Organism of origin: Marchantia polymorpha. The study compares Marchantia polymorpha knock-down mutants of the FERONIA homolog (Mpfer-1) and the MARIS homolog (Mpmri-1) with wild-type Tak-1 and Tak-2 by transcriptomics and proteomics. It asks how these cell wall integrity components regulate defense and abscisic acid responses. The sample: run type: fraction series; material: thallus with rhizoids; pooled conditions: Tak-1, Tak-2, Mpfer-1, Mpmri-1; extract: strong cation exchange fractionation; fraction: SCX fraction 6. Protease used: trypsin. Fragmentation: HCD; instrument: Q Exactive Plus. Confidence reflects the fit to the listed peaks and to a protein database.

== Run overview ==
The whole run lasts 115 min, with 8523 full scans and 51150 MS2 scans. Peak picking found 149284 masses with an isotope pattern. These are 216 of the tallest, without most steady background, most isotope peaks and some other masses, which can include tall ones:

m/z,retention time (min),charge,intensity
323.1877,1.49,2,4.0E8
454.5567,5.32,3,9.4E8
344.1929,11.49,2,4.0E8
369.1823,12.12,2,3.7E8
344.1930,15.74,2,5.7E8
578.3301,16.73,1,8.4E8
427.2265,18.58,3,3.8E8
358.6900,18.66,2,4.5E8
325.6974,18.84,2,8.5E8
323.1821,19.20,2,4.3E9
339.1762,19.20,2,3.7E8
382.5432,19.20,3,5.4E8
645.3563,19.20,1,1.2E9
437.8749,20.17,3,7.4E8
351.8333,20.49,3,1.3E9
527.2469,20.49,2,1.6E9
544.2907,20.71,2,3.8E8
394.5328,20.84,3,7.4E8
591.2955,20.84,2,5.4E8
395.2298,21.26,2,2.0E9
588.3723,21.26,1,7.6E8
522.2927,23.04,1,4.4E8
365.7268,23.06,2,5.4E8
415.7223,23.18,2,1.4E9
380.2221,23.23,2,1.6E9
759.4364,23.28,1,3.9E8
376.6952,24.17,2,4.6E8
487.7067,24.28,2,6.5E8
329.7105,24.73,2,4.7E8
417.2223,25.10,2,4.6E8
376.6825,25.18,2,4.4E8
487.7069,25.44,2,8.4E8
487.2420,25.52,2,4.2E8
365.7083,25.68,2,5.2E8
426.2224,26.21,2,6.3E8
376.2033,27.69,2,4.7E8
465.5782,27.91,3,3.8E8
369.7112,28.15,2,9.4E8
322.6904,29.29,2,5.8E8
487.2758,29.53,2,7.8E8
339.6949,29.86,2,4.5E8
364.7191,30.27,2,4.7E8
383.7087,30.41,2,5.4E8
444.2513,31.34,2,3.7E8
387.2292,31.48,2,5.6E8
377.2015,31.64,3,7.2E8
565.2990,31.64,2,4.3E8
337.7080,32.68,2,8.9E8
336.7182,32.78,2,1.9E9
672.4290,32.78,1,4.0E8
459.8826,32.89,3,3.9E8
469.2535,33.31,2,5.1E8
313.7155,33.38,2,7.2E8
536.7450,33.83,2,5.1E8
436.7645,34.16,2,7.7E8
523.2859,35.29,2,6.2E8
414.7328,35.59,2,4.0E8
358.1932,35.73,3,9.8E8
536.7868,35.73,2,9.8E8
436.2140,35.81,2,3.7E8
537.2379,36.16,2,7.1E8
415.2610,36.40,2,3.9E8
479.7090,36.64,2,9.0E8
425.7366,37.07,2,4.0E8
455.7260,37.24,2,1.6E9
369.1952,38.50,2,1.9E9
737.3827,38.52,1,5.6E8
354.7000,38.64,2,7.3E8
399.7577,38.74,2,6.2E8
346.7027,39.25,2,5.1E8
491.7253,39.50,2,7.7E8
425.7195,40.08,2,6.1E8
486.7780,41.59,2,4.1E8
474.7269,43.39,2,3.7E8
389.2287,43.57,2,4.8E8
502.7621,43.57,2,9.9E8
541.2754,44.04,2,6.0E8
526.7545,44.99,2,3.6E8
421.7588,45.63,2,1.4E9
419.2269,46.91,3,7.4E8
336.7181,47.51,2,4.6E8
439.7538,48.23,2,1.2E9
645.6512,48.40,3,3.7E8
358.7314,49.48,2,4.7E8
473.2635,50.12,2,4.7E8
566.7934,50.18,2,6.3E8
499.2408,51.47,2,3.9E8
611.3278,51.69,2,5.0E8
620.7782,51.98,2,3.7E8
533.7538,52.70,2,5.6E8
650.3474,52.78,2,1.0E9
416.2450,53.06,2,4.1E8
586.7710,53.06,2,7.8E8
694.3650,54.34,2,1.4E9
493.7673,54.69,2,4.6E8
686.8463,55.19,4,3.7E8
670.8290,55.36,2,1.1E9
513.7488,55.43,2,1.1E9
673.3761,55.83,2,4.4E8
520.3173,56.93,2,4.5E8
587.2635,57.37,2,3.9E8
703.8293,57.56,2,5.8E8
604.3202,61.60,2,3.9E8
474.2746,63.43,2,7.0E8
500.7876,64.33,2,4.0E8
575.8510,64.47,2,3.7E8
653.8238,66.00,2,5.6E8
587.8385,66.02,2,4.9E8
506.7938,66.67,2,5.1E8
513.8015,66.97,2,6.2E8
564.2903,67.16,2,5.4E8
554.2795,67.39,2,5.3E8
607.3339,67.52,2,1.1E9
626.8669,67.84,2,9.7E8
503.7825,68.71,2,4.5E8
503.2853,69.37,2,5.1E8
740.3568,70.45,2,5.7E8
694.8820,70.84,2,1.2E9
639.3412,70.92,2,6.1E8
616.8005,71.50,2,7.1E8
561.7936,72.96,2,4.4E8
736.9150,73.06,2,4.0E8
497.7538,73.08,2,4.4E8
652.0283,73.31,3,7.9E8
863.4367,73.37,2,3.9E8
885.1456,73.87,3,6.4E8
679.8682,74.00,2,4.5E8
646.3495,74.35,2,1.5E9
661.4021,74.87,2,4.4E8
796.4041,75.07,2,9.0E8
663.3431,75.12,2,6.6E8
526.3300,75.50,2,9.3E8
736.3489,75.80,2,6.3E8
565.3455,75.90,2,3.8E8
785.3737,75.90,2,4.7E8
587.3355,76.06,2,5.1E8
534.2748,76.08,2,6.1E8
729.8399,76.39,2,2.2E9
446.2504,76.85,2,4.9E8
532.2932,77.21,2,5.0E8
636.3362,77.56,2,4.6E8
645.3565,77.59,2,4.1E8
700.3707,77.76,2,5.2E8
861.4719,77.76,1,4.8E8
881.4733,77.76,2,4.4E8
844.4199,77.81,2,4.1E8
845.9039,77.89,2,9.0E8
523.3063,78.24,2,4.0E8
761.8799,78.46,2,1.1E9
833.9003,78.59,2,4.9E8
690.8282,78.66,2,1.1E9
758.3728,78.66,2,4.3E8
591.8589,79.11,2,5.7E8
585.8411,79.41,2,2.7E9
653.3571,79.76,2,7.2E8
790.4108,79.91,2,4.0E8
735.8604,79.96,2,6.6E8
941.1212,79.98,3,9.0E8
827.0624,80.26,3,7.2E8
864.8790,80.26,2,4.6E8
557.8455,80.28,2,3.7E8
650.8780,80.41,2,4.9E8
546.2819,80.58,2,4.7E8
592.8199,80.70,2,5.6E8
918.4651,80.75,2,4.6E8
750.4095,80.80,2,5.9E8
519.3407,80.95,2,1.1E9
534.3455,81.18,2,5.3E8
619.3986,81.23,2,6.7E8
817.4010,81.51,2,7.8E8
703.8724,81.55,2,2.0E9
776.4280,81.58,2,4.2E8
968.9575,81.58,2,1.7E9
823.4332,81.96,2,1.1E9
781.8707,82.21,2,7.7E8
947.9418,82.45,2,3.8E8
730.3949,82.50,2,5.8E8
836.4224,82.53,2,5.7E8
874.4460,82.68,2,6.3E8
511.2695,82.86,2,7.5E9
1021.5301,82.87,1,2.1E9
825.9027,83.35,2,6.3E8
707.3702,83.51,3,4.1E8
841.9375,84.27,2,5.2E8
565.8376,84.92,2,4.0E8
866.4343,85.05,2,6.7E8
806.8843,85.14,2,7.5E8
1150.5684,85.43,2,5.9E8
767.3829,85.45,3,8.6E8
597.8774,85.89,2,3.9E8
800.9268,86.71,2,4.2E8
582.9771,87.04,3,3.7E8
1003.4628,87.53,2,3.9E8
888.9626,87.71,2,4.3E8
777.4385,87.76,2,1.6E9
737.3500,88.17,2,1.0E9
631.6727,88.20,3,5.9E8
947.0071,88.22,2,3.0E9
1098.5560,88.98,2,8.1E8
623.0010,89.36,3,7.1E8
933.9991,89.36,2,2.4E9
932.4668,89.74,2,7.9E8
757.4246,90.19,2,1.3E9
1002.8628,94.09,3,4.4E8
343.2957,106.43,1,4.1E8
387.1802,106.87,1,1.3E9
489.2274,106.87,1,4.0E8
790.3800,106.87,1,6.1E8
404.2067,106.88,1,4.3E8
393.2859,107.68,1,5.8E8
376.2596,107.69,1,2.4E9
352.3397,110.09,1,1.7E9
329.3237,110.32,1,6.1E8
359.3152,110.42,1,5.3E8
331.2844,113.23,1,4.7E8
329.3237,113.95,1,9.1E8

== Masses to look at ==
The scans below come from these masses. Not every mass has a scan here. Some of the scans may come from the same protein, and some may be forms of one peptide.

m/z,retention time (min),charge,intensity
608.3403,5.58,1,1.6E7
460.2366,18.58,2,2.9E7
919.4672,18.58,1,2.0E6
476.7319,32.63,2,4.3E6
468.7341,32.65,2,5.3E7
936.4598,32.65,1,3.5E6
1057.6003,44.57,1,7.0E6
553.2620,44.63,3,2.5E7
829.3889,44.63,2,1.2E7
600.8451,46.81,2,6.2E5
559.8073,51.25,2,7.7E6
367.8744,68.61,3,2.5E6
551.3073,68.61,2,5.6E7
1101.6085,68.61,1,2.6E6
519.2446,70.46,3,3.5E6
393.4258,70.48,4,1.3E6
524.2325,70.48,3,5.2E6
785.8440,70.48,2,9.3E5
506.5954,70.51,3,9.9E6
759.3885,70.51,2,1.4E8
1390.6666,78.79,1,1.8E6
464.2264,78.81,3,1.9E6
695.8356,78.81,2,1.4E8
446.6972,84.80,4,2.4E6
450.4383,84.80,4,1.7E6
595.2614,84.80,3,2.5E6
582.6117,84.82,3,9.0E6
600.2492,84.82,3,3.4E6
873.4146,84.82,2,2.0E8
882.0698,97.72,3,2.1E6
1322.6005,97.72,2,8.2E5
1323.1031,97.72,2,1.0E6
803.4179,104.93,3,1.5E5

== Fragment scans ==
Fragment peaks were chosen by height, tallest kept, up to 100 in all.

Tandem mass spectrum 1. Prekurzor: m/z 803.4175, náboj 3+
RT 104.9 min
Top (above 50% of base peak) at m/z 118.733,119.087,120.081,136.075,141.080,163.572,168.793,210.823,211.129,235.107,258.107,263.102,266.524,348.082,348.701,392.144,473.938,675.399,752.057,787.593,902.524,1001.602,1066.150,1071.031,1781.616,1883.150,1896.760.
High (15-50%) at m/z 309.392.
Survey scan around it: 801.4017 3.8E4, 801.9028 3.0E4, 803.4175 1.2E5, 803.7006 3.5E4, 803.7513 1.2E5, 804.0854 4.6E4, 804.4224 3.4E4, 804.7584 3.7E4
Peak identities: 675.399 is y6; 902.524 is y8 +NI; 1001.602 is y9 +V; 263.102 is b2 +DF; 392.144 is b3 +E; 235.107 is a2; 120.081 is F immonium
Interpretation: DFEQIADFLEQAVNITLSVQK, probable, 90%
Protein: Serine hydroxymethyltransferase (AXG93_313s1130, A0A176VGA1)

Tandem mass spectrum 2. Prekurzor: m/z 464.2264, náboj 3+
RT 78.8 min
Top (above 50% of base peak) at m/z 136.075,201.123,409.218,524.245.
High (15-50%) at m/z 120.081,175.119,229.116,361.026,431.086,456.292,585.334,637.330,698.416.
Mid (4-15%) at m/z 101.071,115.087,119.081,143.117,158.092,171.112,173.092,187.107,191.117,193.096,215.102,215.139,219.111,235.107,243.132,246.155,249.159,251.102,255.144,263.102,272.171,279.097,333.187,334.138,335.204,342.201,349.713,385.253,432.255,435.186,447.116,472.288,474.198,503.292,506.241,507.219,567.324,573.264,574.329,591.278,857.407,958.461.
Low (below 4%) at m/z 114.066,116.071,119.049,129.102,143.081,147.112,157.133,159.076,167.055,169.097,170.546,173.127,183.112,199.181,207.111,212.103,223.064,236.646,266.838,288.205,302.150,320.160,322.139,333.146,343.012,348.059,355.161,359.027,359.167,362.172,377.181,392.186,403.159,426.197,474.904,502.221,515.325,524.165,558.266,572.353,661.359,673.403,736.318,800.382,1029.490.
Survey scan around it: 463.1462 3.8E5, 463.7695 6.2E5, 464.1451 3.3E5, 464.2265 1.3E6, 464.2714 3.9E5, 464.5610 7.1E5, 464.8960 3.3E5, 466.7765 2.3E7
Peak identities: 175.119 is y1 +R; 246.155 is y2 +A; 409.218 is y3 +Y; 524.245 is y4 +D; 637.330 is y5 +I; 800.382 is y6 +Y; 857.407 is y7 +G; 958.461 is y8 +T; 1029.490 is y9 +A; 215.102 is b2 +VD; 362.172 is b3 +F; 591.278 is b6 +ATG; 158.092 is y1-NH3; 392.186 is y3-NH3; 506.241 is y4-H2O; 507.219 is y4-NH3; 573.264 is b6-H2O; 736.318 is b7-H2O; 187.107 is a2; 159.076 is int TG; 173.092 is int AT; 191.117 is int FA-CO; 201.123 is int ID-CO; 207.111 is int YA-CO; 219.111 is int FA; 229.116 is int ID; 235.107 is int YA; 251.102 is int DY-CO; 263.102 is int DF; 279.097 is int DY; 302.150 is int FAT-H2O; 320.160 is int FAT; 322.139 is int TGY; 334.138 is int DFA; 377.181 is int FATG; 435.186 is int DFAT; 120.081 is F immonium; 136.075 is Y immonium
Interpretation: VDFATGYIDYAR, secure, 99%
Protein: Serine hydroxymethyltransferase (AXG93_313s1130, A0A176VGA1)

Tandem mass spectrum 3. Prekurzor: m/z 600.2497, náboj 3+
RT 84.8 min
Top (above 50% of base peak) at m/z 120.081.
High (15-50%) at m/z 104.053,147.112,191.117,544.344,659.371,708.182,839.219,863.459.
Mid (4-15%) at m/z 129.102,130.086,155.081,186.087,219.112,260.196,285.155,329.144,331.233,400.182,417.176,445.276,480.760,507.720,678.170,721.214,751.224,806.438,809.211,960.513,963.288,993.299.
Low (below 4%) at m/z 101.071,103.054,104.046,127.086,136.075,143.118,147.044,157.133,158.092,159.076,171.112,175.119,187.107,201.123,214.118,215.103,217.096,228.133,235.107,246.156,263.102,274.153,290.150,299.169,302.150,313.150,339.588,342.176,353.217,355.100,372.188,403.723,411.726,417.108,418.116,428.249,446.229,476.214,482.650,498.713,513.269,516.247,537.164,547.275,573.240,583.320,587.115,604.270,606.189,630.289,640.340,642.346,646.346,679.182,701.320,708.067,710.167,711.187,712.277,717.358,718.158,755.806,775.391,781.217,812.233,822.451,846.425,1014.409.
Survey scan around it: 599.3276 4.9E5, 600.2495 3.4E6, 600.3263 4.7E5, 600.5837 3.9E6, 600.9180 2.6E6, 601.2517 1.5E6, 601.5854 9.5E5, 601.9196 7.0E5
Peak identities: 147.112 is y1 +K; 260.196 is y2 +I; 331.233 is y3 +A; 445.276 is y4 +N; 544.344 is y5 +V; 659.371 is y6 +D; 806.438 is y7 +F; 403.723 is y7++; 863.459 is y8 +G; 960.513 is y9 +P; 480.760 is y9++; 219.112 is b2 +FA; 290.150 is b3 +A; 708.182 is b6 +SYD[Cation:Fe]; 839.219 is b7 +M; 993.299 is b9 +PG; 129.102 is y1-H2O; 130.086 is y1-NH3; 428.249 is y4-NH3; 642.346 is y6-NH3; 846.425 is y8-NH3; 191.117 is a2; 127.086 is int PG-CO; 155.081 is int PG; 158.092 is int NA-CO; 159.076 is int AS; 186.087 is int NA; 187.107 is int DV-CO; 214.118 is int VN; 215.103 is int DV; 235.107 is int FD-CO; 263.102 is int FD; 285.155 is int VNA; 299.169 is int NAI; 302.150 is int PGF; 329.144 is int DVN; 400.182 is int DVNA; 417.176 is int PGFD; 476.214 is int FDVN; 516.247 is int PGFDV; 630.289 is int PGFDVN; 104.053 is M immonium; 120.081 is F immonium; 136.075 is Y immonium
Interpretation: FAASYDMPGFDVNAIK, carrying an iron(III) ion in place of three protons (+52.911 Da) at an undetermined site, probable, 90%
Protein: Serine hydroxymethyltransferase (AXG93_313s1130, A0A176VGA1)

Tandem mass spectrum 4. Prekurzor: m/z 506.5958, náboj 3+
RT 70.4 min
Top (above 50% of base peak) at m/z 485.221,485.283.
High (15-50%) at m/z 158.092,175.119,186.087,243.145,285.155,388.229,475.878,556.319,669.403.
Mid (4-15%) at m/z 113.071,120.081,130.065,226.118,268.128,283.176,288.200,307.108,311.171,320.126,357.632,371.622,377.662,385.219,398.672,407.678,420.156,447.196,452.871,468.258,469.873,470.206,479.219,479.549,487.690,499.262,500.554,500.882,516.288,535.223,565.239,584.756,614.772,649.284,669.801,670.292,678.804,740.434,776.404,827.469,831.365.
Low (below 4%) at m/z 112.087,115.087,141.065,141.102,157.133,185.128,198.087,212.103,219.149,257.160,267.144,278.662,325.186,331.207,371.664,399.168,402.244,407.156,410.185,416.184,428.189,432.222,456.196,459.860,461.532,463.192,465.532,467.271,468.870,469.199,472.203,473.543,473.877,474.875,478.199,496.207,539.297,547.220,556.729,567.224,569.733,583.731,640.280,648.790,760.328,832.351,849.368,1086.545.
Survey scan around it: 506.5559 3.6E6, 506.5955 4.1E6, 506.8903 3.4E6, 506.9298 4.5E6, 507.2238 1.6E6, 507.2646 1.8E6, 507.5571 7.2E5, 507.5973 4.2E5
Peak identities: 175.119 is y1 +R; 331.207 is y3 +GV; 388.229 is y4 +G; 485.283 is y5 +P; 243.145 is y5++; 556.319 is y6 +A; 278.662 is y6++; 669.403 is y7 +L; 740.434 is y8 +A; 827.469 is y9 +S; 1086.545 is y12 +GDS; 186.087 is b2 +NA; 285.155 is b3 +V; 432.222 is b4 +F; 849.368 is b9; 468.258 is y5-NH3; 539.297 is y6-NH3; 267.144 is b3-H2O; 268.128 is b3-NH3; 760.328 is b8-H2O; 831.365 is b9-H2O; 832.351 is b9-NH3; 158.092 is a2; 257.160 is a3; 157.133 is int AL-CO; 185.128 is int AL; 212.103 is int PGG; 226.118 is int APG; 311.171 is int PGGV; 320.126 is int FGD; 407.156 is int FGDS; 112.087 is R-NH3 immonium; 120.081 is F immonium
Interpretation: NAVFGDSSALAPGGVR, secure, 99%
Protein: Serine hydroxymethyltransferase (AXG93_313s1130, A0A176VGA1)

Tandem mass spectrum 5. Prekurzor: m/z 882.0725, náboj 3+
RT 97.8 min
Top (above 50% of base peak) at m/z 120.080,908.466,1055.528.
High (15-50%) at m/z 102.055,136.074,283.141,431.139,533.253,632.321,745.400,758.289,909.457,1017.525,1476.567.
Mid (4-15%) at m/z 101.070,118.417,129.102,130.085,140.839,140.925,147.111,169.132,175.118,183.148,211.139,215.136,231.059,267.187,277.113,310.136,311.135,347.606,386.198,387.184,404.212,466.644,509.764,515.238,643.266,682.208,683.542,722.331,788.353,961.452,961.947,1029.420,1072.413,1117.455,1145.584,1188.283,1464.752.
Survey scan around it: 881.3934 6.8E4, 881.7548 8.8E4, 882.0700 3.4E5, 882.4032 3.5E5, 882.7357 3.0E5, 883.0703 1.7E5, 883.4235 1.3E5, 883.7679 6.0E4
Peak identities: 147.111 is y1 +K; 404.212 is y3 +QE; 533.253 is y4 +E; 632.321 is y5 +V; 745.400 is y6 +L; 908.466 is y7 +Y; 1055.528 is y8 +F; 788.353 is b7; 1476.567 is b13; 129.102 is y1-H2O; 130.085 is y1-NH3; 386.198 is y3-H2O; 387.184 is y3-NH3; 515.238 is y4-H2O; 102.055 is a1; 231.059 is int DD; 283.141 is int FY-CO; 311.135 is int FY; 431.139 is int EADD; 101.070 is Q immonium; 120.080 is F immonium; 136.074 is Y immonium
Interpretation: EWGNTSLEEADDEIFYLVEQEK, probable, 90%
Protein: Serine hydroxymethyltransferase (AXG93_313s1130, A0A176VGA1)

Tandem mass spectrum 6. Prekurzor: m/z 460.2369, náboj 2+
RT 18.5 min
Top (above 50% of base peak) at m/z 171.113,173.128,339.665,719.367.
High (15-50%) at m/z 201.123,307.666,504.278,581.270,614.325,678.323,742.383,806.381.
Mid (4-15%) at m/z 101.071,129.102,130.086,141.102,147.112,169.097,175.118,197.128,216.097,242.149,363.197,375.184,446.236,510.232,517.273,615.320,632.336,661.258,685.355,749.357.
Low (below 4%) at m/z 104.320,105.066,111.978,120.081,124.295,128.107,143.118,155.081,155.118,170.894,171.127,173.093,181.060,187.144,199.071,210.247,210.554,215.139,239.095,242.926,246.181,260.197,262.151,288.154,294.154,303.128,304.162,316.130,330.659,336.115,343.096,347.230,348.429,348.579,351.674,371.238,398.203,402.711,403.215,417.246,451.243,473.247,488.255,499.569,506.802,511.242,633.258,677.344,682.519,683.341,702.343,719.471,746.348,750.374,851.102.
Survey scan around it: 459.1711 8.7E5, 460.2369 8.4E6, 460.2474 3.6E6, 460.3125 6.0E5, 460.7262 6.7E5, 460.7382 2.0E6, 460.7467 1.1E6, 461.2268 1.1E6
Peak identities: 175.118 is y1 +R; 262.151 is y2 +S; 363.197 is y3 +T; 510.232 is y4 +M[Oxidation]; 581.270 is y5 +A; 678.323 is y6 +P; 339.665 is y6++; 749.357 is y7 +A; 375.184 is y7++; 806.381 is y8 +G; 171.113 is b2 +IG; 242.149 is b3 +A; 446.236 is y4-CH4SO; 517.273 is y5-CH4SO; 614.325 is y6-CH4SO; 307.666 is y6-CH4SO++; 330.659 is y6-H2O++; 742.383 is y8-CH4SO; 143.118 is a2; 316.130 is int PAM[Oxidation]
Interpretation: IGAPAM[Oxidation]TSR, secure, 99%
Protein: Serine hydroxymethyltransferase (AXG93_313s1130, A0A176VGA1)
Another precursor seems to contribute: TVSQSIER (2+), giving 201.123 is b2; 288.154 is b3; 304.162 is y2; 417.246 is y3; 504.278 is y4; 632.336 is y5; 719.367 is y6

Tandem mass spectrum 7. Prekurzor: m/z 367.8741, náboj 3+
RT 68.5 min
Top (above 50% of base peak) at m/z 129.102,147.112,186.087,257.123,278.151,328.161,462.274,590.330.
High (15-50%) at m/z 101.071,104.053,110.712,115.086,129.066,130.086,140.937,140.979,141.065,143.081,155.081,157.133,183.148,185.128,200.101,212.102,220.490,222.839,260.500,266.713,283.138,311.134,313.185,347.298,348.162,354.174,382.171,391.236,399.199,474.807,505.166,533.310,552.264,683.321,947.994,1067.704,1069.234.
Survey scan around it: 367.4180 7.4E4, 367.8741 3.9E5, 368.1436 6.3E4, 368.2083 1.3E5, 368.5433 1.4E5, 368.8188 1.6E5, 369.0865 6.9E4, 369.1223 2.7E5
Peak identities: 147.112 is y1 +K; 278.151 is y2 +M; 391.236 is y3 +L; 462.274 is y4 +A; 533.310 is y5 +A; 590.330 is y6 +G; 186.087 is b2 +AN; 257.123 is b3 +A; 328.161 is b4 +A; 399.199 is b5 +A; 129.102 is y1-H2O; 130.086 is y1-NH3; 311.134 is b4-NH3; 382.171 is b5-NH3; 101.071 is int GA-CO; 115.086 is int AA-CO; 129.066 is int GA; 143.081 is int AA; 157.133 is int AI-CO; 185.128 is int AI; 200.101 is int GAA; 313.185 is int AAIG; 104.053 is M immonium
Interpretation: ANAAAIGAALMK, secure, 99%
Protein: Serine hydroxymethyltransferase (AXG93_313s1130, A0A176VGA1)

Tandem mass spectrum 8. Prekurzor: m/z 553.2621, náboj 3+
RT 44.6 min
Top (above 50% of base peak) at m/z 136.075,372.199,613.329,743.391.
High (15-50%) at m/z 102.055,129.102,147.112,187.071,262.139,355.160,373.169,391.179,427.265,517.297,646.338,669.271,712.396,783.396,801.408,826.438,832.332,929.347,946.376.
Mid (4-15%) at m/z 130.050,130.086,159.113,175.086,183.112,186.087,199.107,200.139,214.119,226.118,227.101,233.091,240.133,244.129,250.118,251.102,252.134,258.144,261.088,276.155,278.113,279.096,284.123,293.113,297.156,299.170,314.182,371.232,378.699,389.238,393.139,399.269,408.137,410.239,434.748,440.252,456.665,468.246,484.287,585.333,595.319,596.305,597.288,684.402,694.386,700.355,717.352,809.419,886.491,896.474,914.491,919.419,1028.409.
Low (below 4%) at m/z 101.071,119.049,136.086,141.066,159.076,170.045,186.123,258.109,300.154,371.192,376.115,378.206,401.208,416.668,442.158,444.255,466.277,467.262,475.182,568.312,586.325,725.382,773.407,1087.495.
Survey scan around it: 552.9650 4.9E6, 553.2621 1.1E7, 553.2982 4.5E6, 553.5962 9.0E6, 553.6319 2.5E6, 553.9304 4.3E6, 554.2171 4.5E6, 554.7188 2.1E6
Peak identities: 147.112 is y1 +K; 262.139 is y2 +D; 391.179 is y3 +E; 669.271 is y5 +DY; 832.332 is y6 +Y; 416.668 is y6++; 946.376 is y7 +N; 186.123 is b2 +KG; 314.182 is b3 +Q; 427.265 is b4 +I; 484.287 is b5 +G; 613.329 is b6 +E; 712.396 is b7 +V; 826.438 is b8 +N; 129.102 is y1-H2O; 130.086 is y1-NH3; 244.129 is y2-H2O; 373.169 is y3-H2O; 929.347 is y7-NH3; 1028.409 is y8-NH3; 297.156 is b3-NH3; 410.239 is b4-NH3; 466.277 is b5-H2O; 467.262 is b5-NH3; 595.319 is b6-H2O; 596.305 is b6-NH3; 694.386 is b7-H2O; 809.419 is b8-NH3; 1087.495 is b10-NH3; 399.269 is a4; 585.333 is a6; 684.402 is a7; 159.076 is int GE-CO; 186.087 is int GQ; 187.071 is int GE; 214.119 is int VN; 250.118 is int NY-CO; 251.102 is int YD-CO; 278.113 is int NY; 279.096 is int YD; 293.113 is int YE; 299.170 is int GQI; 300.154 is int IGE; 393.139 is int NYD; 408.137 is int DYE; 442.158 is int YDY; 101.071 is Q immonium; 102.055 is E immonium; 136.075 is Y immonium
Interpretation: KGQIGEVNYDYEDK, secure, 99%
Protein: Serine hydroxymethyltransferase (AXG93_313s1130, A0A176VGA1)

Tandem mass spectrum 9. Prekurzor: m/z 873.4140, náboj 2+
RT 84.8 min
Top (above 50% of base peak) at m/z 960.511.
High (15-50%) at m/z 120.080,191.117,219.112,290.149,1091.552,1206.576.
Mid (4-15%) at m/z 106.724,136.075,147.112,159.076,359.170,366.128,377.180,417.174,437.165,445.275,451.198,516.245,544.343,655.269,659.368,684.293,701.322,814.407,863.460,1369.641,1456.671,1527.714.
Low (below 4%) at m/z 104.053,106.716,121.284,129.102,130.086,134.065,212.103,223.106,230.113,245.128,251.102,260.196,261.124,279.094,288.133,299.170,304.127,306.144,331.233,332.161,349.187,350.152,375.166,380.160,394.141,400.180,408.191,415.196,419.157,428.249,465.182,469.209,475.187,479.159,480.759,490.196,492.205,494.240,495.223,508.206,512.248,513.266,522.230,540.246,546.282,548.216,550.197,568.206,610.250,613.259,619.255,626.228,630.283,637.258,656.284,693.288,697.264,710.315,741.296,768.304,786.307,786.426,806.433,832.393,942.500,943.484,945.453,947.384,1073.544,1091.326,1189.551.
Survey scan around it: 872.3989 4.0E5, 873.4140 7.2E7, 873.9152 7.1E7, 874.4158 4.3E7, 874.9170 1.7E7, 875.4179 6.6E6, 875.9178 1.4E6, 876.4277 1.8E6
Against scan 3, the neutral mass is about 52.91 Da lighter. The peaks in common include scan 3's y3, y4, y5, y6, y7, y8, y9 and y9++. Moved by the same mass: scan 3's b6 to 655.269, b7 to 786.307.
Peak identities: 147.112 is y1 +K; 260.196 is y2 +I; 331.233 is y3 +A; 445.275 is y4 +N; 544.343 is y5 +V; 659.368 is y6 +D; 806.433 is y7 +F; 863.460 is y8 +G; 960.511 is y9 +P; 480.759 is y9++; 1091.552 is y10 +M; 546.282 is y10++; 1206.576 is y11 +D; 1369.641 is y12 +Y; 1456.671 is y13 +S; 1527.714 is y14 +A; 219.112 is b2 +FA; 290.149 is b3 +A; 377.180 is b4 +S; 540.246 is b5 +Y; 655.269 is b6 +D; 786.307 is b7 +M; 129.102 is y1-H2O; 130.086 is y1-NH3; 428.249 is y4-NH3; 942.500 is y9-H2O; 943.484 is y9-NH3; 1073.544 is y10-H2O; 1189.551 is y11-NH3; 359.170 is b4-H2O; 522.230 is b5-H2O; 637.258 is b6-H2O; 768.304 is b7-H2O; 191.117 is a2; 349.187 is a4; 512.248 is a5; 159.076 is int AS; 212.103 is int AAS-H2O; 223.106 is int SY-CO; 230.113 is int AAS; 251.102 is int SY; 279.094 is int YD; 299.170 is int NAI; 366.128 is int SYD; 400.180 is int DVNA; 417.174 is int PGFD; 437.165 is int ASYD; 516.245 is int PGFDV; 630.283 is int PGFDVN; 104.053 is M immonium; 120.080 is F immonium; 136.075 is Y immonium
Interpretation: FAASYDMPGFDVNAIK, secure, 99%
Protein: Serine hydroxymethyltransferase (AXG93_313s1130, A0A176VGA1)

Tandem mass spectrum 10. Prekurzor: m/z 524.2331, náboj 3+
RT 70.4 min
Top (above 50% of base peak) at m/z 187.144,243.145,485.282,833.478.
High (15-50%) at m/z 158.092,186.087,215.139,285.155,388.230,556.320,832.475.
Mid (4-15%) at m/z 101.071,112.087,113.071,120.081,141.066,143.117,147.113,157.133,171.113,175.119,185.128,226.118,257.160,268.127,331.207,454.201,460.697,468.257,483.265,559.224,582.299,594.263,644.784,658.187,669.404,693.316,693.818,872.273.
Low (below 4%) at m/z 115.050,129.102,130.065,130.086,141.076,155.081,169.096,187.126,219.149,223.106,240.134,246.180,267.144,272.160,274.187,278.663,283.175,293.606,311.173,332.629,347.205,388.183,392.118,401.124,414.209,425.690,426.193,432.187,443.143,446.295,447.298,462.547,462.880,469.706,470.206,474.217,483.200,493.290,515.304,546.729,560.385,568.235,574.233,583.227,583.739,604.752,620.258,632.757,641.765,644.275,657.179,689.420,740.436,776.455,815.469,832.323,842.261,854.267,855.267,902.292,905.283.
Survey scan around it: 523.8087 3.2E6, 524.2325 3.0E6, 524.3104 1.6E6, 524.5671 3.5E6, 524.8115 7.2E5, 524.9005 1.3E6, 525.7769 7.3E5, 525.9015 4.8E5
Relative to scan 4, the neutral mass is about 52.91 Da heavier. The peaks in common include that scan's y3, y4, y5, y5++, y6, y6++, y7 and y8.
Peak identities: 175.119 is y1 +R; 274.187 is y2 +V; 331.207 is y3 +G; 388.230 is y4 +G; 485.282 is y5 +P; 243.145 is y5++; 556.320 is y6 +A; 278.663 is y6++; 669.404 is y7 +L; 740.436 is y8 +A; 186.087 is b2 +NA; 285.155 is b3 +V; 657.179 is b6 +FGD[Cation:Fe]; 468.257 is y5-NH3; 267.144 is b3-H2O; 268.127 is b3-NH3; 414.209 is b4-H2O; 158.092 is a2; 257.160 is a3; 115.050 is int GG; 143.117 is int AV-CO; 155.081 is int PG; 157.133 is int AL-CO; 169.096 is int AP; 171.113 is int AV; 185.128 is int AL; 226.118 is int APG; 272.160 is int SAL; 311.173 is int PGGV; 112.087 is R-NH3 immonium; 120.081 is F immonium
Interpretation: NAVFGDSSALAPGGVR, carrying an iron(III) ion in place of three protons (+52.911 Da) at an undetermined site, probable, 90%
Protein: Serine hydroxymethyltransferase (AXG93_313s1130, A0A176VGA1)

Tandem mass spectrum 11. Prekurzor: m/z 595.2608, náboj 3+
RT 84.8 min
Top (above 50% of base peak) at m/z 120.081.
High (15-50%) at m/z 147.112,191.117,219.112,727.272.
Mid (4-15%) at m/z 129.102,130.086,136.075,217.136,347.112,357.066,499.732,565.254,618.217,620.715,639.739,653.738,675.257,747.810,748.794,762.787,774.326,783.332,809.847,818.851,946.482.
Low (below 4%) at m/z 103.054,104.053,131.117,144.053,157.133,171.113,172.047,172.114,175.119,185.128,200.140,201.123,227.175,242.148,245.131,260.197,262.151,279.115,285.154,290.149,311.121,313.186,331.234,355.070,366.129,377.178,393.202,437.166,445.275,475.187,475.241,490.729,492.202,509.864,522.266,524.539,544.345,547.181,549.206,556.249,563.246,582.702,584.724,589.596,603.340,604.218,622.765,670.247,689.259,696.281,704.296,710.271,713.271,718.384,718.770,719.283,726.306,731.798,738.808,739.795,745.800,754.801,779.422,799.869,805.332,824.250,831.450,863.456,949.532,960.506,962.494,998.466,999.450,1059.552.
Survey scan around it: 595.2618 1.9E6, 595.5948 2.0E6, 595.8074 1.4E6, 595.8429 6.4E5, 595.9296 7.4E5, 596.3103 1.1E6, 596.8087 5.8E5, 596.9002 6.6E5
Compared with scan 9, this peptide measures about 37.95 Da heavier. The peaks in common include that scan's b4, y1, y2, y3, y4, y5, y8 and y9. Moved by the same mass: scan 9's b7 to 824.250.
Peak identities: 147.112 is y1 +K; 260.197 is y2 +I; 331.234 is y3 +A; 445.275 is y4 +N; 544.345 is y5 +V; 863.456 is y8 +GFD; 960.506 is y9 +P; 622.765 is y11++ +D[Cation:Ca]M; 704.296 is y12++ +Y; 747.810 is y13++ +S; 783.332 is y14++ +A; 818.851 is y15++ +A; 219.112 is b2 +FA; 290.149 is b3 +A; 377.178 is b4 +S; 824.250 is b7 +YD[Cation:Ca]M; 129.102 is y1-H2O; 130.086 is y1-NH3; 738.808 is y13-H2O++; 774.326 is y14-H2O++; 809.847 is y15-H2O++; 191.117 is a2; 262.151 is a3; 157.133 is int AI-CO; 185.128 is int AI; 285.154 is int VNA; 104.053 is M immonium; 120.081 is F immonium; 136.075 is Y immonium
Interpretation: FAASYDMPGFDVNAIK with a calcium ion in place of two protons (+37.947 Da) (unlocalised), probable, 90%
Protein: Serine hydroxymethyltransferase (AXG93_313s1130, A0A176VGA1)

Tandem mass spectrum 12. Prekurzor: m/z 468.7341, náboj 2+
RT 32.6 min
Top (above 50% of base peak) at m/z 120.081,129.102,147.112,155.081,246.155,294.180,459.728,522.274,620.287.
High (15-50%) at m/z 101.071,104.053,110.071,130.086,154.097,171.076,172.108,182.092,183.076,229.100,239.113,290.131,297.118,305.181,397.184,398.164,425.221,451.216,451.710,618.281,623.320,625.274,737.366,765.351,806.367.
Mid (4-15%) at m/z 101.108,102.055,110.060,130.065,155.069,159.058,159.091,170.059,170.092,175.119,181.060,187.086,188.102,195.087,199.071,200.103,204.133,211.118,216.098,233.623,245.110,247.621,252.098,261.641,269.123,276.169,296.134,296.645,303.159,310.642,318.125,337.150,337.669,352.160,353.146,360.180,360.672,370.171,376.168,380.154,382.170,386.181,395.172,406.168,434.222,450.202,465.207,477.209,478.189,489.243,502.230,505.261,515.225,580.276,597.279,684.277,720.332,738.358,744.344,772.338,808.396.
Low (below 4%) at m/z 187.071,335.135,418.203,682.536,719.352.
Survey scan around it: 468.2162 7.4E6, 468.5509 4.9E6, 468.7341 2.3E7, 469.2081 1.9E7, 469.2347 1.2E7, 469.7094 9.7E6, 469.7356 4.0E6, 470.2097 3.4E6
Peak identities: 147.112 is y1 +K; 294.180 is y2 +F; 425.221 is y3 +M; 522.274 is y4 +P; 261.641 is y4++; 623.320 is y5 +T; 737.366 is y6 +N; 808.396 is y7 +A; 200.103 is b2 +QA; 129.102 is y1-H2O; 130.086 is y1-NH3; 276.169 is y2-H2O; 303.159 is y5-H2O++; 719.352 is y6-H2O; 720.332 is y6-NH3; 360.180 is y6-H2O++; 360.672 is y6-NH3++; 182.092 is b2-H2O; 183.076 is b2-NH3; 296.134 is b3-H2O; 297.118 is b3-NH3; 397.184 is b4-H2O; 398.164 is b4-NH3; 625.274 is b6-H2O; 772.338 is b7-H2O; 101.071 is a1; 172.108 is a2; 459.728 is precursor-H2O++; 188.102 is int NT-CO; 216.098 is int NT; 229.100 is int PM; 376.168 is int PMF; 101.108 is K immonium; 104.053 is M immonium; 120.081 is F immonium
Interpretation: QANTPMFK, secure, 99%
Protein: Serine hydroxymethyltransferase (AXG93_313s1130, A0A176VGA1)
Another precursor seems to contribute: MWDAETGK (2+), giving 204.133 is y2; 305.181 is y3; 318.125 is b2; 434.222 is y4; 505.261 is y5; 620.287 is y6; 806.367 is y7

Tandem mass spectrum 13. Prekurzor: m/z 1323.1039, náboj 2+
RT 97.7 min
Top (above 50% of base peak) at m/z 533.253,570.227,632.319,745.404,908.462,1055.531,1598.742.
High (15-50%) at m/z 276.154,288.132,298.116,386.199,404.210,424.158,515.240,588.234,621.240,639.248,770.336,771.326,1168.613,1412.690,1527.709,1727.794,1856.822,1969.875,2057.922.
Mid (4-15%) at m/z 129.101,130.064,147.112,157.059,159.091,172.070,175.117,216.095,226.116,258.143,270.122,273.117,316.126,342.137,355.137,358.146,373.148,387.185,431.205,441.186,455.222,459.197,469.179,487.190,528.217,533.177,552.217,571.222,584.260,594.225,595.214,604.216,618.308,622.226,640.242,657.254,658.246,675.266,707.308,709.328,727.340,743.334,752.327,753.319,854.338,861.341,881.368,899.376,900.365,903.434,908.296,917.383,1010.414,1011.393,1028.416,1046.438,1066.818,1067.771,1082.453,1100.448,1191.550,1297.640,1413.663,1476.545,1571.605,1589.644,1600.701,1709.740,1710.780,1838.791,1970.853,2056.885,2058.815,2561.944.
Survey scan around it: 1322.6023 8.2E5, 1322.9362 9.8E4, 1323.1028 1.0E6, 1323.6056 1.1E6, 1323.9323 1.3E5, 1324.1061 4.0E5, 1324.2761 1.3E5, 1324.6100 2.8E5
Peak identities: 147.112 is y1 +K; 276.154 is y2 +E; 404.210 is y3 +Q; 533.253 is y4 +E; 632.319 is y5 +V; 745.404 is y6 +L; 908.462 is y7 +Y; 1055.531 is y8 +F; 1168.613 is y9 +I; 1297.640 is y10 +E; 1412.690 is y11 +D; 1527.709 is y12 +D; 1598.742 is y13 +A; 1727.794 is y14 +E; 1856.822 is y15 +E; 316.126 is b2 +EW; 373.148 is b3 +G; 487.190 is b4 +N; 588.234 is b5 +T; 675.266 is b6 +S; 917.383 is b8 +LE; 1046.438 is b9 +E; 1476.545 is b13; 1589.644 is b14 +I; 129.101 is y1-H2O; 258.143 is y2-H2O; 386.199 is y3-H2O; 387.185 is y3-NH3; 515.240 is y4-H2O; 1710.780 is y14-NH3; 298.116 is b2-H2O; 355.137 is b3-H2O; 469.179 is b4-H2O; 570.227 is b5-H2O; 657.254 is b6-H2O; 658.246 is b6-NH3; 770.336 is b7-H2O; 771.326 is b7-NH3; 899.376 is b8-H2O; 900.365 is b8-NH3; 1028.416 is b9-H2O; 1100.448 is b10-NH3; 288.132 is a2; 459.197 is a4; 172.070 is int GN; 216.095 is int NT; 273.117 is int GNT; 358.146 is int WGN; 159.091 is W immonium
Interpretation: EWGNTSLEEADDEIFYLVEQEK with an M+1 precursor, secure, 99%
Protein: Serine hydroxymethyltransferase (AXG93_313s1130, A0A176VGA1)

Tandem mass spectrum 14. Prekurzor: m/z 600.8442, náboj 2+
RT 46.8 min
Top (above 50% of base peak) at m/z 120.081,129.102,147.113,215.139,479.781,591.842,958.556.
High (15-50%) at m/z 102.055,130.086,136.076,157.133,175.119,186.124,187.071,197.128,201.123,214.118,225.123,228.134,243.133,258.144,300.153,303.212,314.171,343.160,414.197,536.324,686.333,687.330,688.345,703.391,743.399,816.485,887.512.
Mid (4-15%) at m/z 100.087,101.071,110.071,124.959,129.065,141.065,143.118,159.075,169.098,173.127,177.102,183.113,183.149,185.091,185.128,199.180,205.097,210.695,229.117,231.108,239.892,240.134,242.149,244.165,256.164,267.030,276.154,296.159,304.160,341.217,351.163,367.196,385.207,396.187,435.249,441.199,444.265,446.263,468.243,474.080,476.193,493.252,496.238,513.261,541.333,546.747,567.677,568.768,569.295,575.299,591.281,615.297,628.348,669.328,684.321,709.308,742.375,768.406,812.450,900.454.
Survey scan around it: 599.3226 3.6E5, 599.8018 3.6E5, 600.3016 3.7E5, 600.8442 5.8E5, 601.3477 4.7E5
Peak identities: 147.113 is y1 +K; 276.154 is y2 +E; 446.263 is y4 +AV; 575.299 is y5 +E; 703.391 is y6 +K; 816.485 is y7 +L; 887.512 is y8 +A; 444.265 is y8++; 958.556 is y9 +A; 479.781 is y9++; 536.324 is y10++ +I; 243.133 is b2 +EI; 314.171 is b3 +A; 385.207 is b4 +A; 129.102 is y1-H2O; 130.086 is y1-NH3; 258.144 is y2-H2O; 225.123 is b2-H2O; 296.159 is b3-H2O; 367.196 is b4-H2O; 102.055 is a1; 215.139 is a2; 591.842 is precursor-H2O++; 256.164 is int IAA; 300.153 is int EAV
Interpretation: EIAALKEAVEK, secure, 99%
Protein: Serine hydroxymethyltransferase (AXG93_313s1130, A0A176VGA1)

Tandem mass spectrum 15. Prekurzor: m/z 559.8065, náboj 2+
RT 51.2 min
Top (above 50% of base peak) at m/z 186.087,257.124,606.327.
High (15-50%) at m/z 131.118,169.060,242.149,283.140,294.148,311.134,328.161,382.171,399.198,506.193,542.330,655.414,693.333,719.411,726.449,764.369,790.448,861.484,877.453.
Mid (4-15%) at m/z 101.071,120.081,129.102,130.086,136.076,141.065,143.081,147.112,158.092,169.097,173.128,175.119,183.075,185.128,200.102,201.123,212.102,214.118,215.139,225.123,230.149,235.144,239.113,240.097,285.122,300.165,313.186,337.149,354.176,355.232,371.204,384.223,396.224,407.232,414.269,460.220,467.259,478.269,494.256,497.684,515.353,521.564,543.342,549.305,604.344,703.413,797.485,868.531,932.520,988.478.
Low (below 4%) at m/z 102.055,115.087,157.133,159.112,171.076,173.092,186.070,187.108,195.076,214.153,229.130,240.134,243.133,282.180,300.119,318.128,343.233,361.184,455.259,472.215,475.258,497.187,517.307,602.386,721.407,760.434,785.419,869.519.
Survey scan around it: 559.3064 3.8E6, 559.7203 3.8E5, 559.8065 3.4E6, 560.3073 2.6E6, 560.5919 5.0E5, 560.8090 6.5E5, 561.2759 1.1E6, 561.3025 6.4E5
Peak identities: 147.112 is y1 +K; 294.148 is y2 +M[Oxidation]; 407.232 is y3 +L; 478.269 is y4 +A; 549.305 is y5 +A; 606.327 is y6 +G; 719.411 is y7 +I; 790.448 is y8 +A; 861.484 is y9 +A; 932.520 is y10 +A; 186.087 is b2 +AN; 257.124 is b3 +A; 328.161 is b4 +A; 399.198 is b5 +A; 129.102 is y1-H2O; 130.086 is y1-NH3; 230.149 is y2-CH4SO; 343.233 is y3-CH4SO; 414.269 is y4-CH4SO; 542.330 is y6-CH4SO; 655.414 is y7-CH4SO; 726.449 is y8-CH4SO; 797.485 is y9-CH4SO; 169.060 is b2-NH3; 239.113 is b3-H2O; 240.097 is b3-NH3; 311.134 is b4-NH3; 382.171 is b5-NH3; 158.092 is a2; 229.130 is a3; 300.165 is a4; 371.204 is a5; 115.087 is int AA-CO; 143.081 is int AA; 157.133 is int AI-CO; 185.128 is int AI; 200.102 is int GAA; 214.118 is int AAA; 242.149 is int AIG; 313.186 is int AAIG
Interpretation: ANAAAIGAALM[Oxidation]K with an M+1 precursor, secure, 99%
Protein: Serine hydroxymethyltransferase (AXG93_313s1130, A0A176VGA1)

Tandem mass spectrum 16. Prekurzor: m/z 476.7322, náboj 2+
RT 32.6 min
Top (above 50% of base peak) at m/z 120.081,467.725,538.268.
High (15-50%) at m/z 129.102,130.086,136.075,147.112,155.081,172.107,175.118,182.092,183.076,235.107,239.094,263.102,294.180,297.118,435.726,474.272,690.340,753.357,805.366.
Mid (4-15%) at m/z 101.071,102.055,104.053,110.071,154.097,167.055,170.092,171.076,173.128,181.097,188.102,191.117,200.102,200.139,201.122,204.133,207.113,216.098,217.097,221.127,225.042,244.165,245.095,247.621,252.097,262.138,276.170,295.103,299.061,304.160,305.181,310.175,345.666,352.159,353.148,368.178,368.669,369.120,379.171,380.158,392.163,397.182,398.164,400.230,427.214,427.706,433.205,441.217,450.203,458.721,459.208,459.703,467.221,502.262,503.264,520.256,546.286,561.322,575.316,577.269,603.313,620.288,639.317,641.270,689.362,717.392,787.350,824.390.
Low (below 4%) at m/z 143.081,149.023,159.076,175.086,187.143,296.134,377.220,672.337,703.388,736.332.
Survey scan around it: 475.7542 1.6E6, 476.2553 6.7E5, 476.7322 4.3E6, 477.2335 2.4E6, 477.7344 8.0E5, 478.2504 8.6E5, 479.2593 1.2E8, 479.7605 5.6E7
Compared with scan 12, the neutral mass is about 16.00 Da heavier. Recurring here: that scan's b2, y1 and y2. Shifted by that mass: that scan's y3 to 441.217, y4 to 538.268, y5 to 639.317, y6 to 753.357, y7 to 824.390.
Peak identities: 147.112 is y1 +K; 294.180 is y2 +F; 441.217 is y3 +M[Oxidation]; 538.268 is y4 +P; 639.317 is y5 +T; 753.357 is y6 +N; 824.390 is y7 +A; 200.102 is b2 +QA; 129.102 is y1-H2O; 130.086 is y1-NH3; 276.170 is y2-H2O; 377.220 is y3-CH4SO; 474.272 is y4-CH4SO; 520.256 is y4-H2O; 575.316 is y5-CH4SO; 689.362 is y6-CH4SO; 736.332 is y6-NH3; 368.178 is y6-H2O++; 368.669 is y6-NH3++; 182.092 is b2-H2O; 183.076 is b2-NH3; 296.134 is b3-H2O; 297.118 is b3-NH3; 397.182 is b4-H2O; 398.164 is b4-NH3; 641.270 is b6-H2O; 101.071 is a1; 172.107 is a2; 467.725 is precursor-H2O++; 188.102 is int NT-CO; 216.098 is int NT; 245.095 is int PM[Oxidation]; 392.163 is int PM[Oxidation]F; 104.053 is M immonium; 120.081 is F immonium
Interpretation: QANTPM[Oxidation]FK, secure, 99%
Protein: Serine hydroxymethyltransferase (AXG93_313s1130, A0A176VGA1)
Another precursor seems to contribute: FDSGIEER (2+), giving 175.118 is y1; 263.102 is b2; 304.160 is y2; 433.205 is y3; 546.286 is y4; 690.340 is y6; 805.366 is y7

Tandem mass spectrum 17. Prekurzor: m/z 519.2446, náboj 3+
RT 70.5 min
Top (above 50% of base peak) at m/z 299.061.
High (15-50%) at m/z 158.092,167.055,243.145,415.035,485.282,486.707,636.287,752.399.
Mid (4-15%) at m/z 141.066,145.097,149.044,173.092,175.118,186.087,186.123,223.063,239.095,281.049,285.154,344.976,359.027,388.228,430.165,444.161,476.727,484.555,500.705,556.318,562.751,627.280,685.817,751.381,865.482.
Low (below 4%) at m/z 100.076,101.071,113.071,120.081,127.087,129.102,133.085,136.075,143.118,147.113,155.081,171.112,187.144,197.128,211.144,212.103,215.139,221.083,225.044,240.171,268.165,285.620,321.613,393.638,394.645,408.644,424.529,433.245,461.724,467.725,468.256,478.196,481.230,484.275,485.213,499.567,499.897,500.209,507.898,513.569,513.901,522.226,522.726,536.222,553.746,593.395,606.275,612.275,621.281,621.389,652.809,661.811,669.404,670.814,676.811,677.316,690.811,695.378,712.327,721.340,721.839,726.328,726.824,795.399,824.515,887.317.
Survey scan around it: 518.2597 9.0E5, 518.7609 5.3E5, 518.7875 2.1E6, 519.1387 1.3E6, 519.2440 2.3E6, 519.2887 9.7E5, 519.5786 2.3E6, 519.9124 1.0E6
Relative to scan 4, the neutral mass is about 37.95 Da heavier. Shared peaks include scan 4's b2, b3, y1, y4, y5, y5++, y6 and y7. Moved by the same mass: that scan's b9 to 887.317.
Peak identities: 175.118 is y1 +R; 388.228 is y4 +GGV; 485.282 is y5 +P; 243.145 is y5++; 556.318 is y6 +A; 669.404 is y7 +L; 562.751 is y12++; 636.287 is y13++ +F; 424.529 is y13+++; 685.817 is y14++ +V; 721.340 is y15++ +A; 481.230 is y15+++; 186.087 is b2 +NA; 285.154 is b3 +V; 887.317 is b9; 468.256 is y5-NH3; 553.746 is y12-H2O++; 627.280 is y13-H2O++; 676.811 is y14-H2O++; 712.327 is y15-H2O++; 158.092 is a2; 513.569 is precursor-NH3+++; 212.103 is int PGG; 120.081 is F immonium; 513.901 is precursor-NH3+++ isotope; 677.316 is y14-H2O++ isotope; 721.839 is y15++ isotope
Interpretation: NAVFGDSSALAPGGVR with a calcium ion in place of two protons (+37.947 Da) (unlocalised), probable, 90%
Protein: Serine hydroxymethyltransferase (AXG93_313s1130, A0A176VGA1)

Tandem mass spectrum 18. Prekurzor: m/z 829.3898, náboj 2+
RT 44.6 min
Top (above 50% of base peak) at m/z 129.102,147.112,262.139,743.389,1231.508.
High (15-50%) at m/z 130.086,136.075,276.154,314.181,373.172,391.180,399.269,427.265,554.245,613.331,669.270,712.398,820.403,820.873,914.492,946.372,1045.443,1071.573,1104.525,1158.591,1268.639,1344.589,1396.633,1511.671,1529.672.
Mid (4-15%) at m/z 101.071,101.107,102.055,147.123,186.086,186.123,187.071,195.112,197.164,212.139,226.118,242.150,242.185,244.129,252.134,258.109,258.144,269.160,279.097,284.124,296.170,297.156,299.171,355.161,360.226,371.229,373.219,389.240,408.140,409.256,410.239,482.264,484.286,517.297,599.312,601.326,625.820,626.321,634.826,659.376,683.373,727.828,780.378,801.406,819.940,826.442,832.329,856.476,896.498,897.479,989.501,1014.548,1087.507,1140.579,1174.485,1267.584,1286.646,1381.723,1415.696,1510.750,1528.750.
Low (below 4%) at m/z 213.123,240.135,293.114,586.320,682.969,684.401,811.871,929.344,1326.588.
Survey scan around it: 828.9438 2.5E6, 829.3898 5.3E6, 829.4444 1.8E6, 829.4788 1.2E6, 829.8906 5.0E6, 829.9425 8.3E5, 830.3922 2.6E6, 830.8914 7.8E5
The same neutral mass as scan 8, in a different charge state and at about the same time. The peaks in common include scan 8's b7, b8, y1, y2, y3, y5, y6 and y7.
Peak identities: 147.112 is y1 +K; 262.139 is y2 +D; 391.180 is y3 +E; 554.245 is y4 +Y; 669.270 is y5 +D; 832.329 is y6 +Y; 946.372 is y7 +N; 1045.443 is y8 +V; 1174.485 is y9 +E; 1231.508 is y10 +G; 1344.589 is y11 +I; 1529.672 is y13 +GQ; 186.123 is b2 +KG; 314.181 is b3 +Q; 427.265 is b4 +I; 484.286 is b5 +G; 613.331 is b6 +E; 712.398 is b7 +V; 826.442 is b8 +N; 989.501 is b9 +Y; 1104.525 is b10 +D; 1267.584 is b11 +Y; 1396.633 is b12 +E; 1511.671 is b13 +D; 129.102 is y1-H2O; 130.086 is y1-NH3; 244.129 is y2-H2O; 373.172 is y3-H2O; 929.344 is y7-NH3; 1326.588 is y11-H2O; 727.828 is y12-H2O++; 296.170 is b3-H2O; 297.156 is b3-NH3; 409.256 is b4-H2O; 410.239 is b4-NH3; 1087.507 is b10-NH3; 101.107 is a1; 399.269 is a4; 684.401 is a7; 820.873 is precursor-NH3++; 186.086 is int GQ; 187.071 is int GE; 242.150 is int QI; 279.097 is int YD; 293.114 is int YE; 299.171 is int GQI; 408.140 is int DYE; 101.071 is Q immonium; 102.055 is E immonium; 136.075 is Y immonium
Interpretation: KGQIGEVNYDYEDK, secure, 99%
Protein: Serine hydroxymethyltransferase (AXG93_313s1130, A0A176VGA1)
Another precursor seems to contribute: KLEQSGGTLPEGAIEK (2+), giving 242.185 is b2; 276.154 is y2; 371.229 is b3; 389.240 is y3; 517.297 is y5; 586.320 is b5; 743.389 is y7; 801.406 is b8; 856.476 is y8; 914.492 is b9; 1014.548 is y10; 1140.579 is b11; 1158.591 is y12; 1268.639 is b13; 1286.646 is y13; 1381.723 is b14; 1415.696 is y14

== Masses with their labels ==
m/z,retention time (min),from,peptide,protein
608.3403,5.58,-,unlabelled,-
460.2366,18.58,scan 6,IGAPAM[Oxidation]TSR,Serine hydroxymethyltransferase (A0A176VGA1)
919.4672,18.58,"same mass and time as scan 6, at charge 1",IGAPAM[Oxidation]TSR,Serine hydroxymethyltransferase (A0A176VGA1)
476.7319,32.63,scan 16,QANTPM[Oxidation]FK,Serine hydroxymethyltransferase (A0A176VGA1)
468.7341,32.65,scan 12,QANTPMFK,Serine hydroxymethyltransferase (A0A176VGA1)
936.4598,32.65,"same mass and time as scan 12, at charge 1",QANTPMFK,Serine hydroxymethyltransferase (A0A176VGA1)
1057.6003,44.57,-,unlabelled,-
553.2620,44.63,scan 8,KGQIGEVNYDYEDK,Serine hydroxymethyltransferase (A0A176VGA1)
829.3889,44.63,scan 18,KGQIGEVNYDYEDK,Serine hydroxymethyltransferase (A0A176VGA1)
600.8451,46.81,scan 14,EIAALKEAVEK,Serine hydroxymethyltransferase (A0A176VGA1)
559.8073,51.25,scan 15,ANAAAIGAALM[Oxidation]K with an M+1 precursor,Serine hydroxymethyltransferase (A0A176VGA1)
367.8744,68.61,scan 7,ANAAAIGAALMK,Serine hydroxymethyltransferase (A0A176VGA1)
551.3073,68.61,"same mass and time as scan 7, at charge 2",ANAAAIGAALMK,Serine hydroxymethyltransferase (A0A176VGA1)
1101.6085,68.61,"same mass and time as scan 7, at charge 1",ANAAAIGAALMK,Serine hydroxymethyltransferase (A0A176VGA1)
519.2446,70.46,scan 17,NAVFGDSSALAPGGVR with a calcium ion in place of two protons (+37.947 Da); the site is not settled,Serine hydroxymethyltransferase (A0A176VGA1)
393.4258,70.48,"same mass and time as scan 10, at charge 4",NAVFGDSSALAPGGVR + an iron(III) ion in place of three protons (+52.911 Da) (site open),Serine hydroxymethyltransferase (A0A176VGA1)
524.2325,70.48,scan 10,NAVFGDSSALAPGGVR + an iron(III) ion in place of three protons (+52.911 Da) (site open),Serine hydroxymethyltransferase (A0A176VGA1)
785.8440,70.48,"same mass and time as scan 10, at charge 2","NAVFGDSSALAPGGVR and an iron(III) ion in place of three protons (+52.911 Da), position not fixed by the fragments",Serine hydroxymethyltransferase (A0A176VGA1)
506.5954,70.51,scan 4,NAVFGDSSALAPGGVR,Serine hydroxymethyltransferase (A0A176VGA1)
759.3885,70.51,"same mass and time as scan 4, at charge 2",NAVFGDSSALAPGGVR,Serine hydroxymethyltransferase (A0A176VGA1)
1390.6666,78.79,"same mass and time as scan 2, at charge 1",VDFATGYIDYAR,Serine hydroxymethyltransferase (A0A176VGA1)
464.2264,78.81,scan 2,VDFATGYIDYAR,Serine hydroxymethyltransferase (A0A176VGA1)
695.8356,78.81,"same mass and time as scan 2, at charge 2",VDFATGYIDYAR,Serine hydroxymethyltransferase (A0A176VGA1)
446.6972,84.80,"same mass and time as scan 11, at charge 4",FAASYDMPGFDVNAIK with a calcium ion in place of two protons (+37.947 Da); the site is not settled,Serine hydroxymethyltransferase (A0A176VGA1)
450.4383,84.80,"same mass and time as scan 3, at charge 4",FAASYDMPGFDVNAIK + an iron(III) ion in place of three protons (+52.911 Da) (site open),Serine hydroxymethyltransferase (A0A176VGA1)
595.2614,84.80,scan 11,"FAASYDMPGFDVNAIK and a calcium ion in place of two protons (+37.947 Da), position not fixed by the fragments",Serine hydroxymethyltransferase (A0A176VGA1)
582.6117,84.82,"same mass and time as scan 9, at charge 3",FAASYDMPGFDVNAIK,Serine hydroxymethyltransferase (A0A176VGA1)
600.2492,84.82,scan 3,FAASYDMPGFDVNAIK with an iron(III) ion in place of three protons (+52.911 Da); the site is not settled,Serine hydroxymethyltransferase (A0A176VGA1)
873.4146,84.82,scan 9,FAASYDMPGFDVNAIK,Serine hydroxymethyltransferase (A0A176VGA1)
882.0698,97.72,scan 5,EWGNTSLEEADDEIFYLVEQEK,Serine hydroxymethyltransferase (A0A176VGA1)
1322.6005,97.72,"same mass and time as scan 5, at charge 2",EWGNTSLEEADDEIFYLVEQEK,Serine hydroxymethyltransferase (A0A176VGA1)
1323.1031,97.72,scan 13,EWGNTSLEEADDEIFYLVEQEK with an M+1 precursor,Serine hydroxymethyltransferase (A0A176VGA1)
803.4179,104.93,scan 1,DFEQIADFLEQAVNITLSVQK,Serine hydroxymethyltransferase (A0A176VGA1)

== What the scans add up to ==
- Scans 1, 2, 3, 4, 5, 6, 7, 8, 9, 10, 11, 12, 13, 14, 15, 16, 17 and 18: 10 peptides of Serine hydroxymethyltransferase (AXG93_313s1130, A0A176VGA1). These scans cover residues 6-27, 161-172, 265-278, 305-312, 320-331, 374-398, 404-424 and 442-468 of its 473 residues.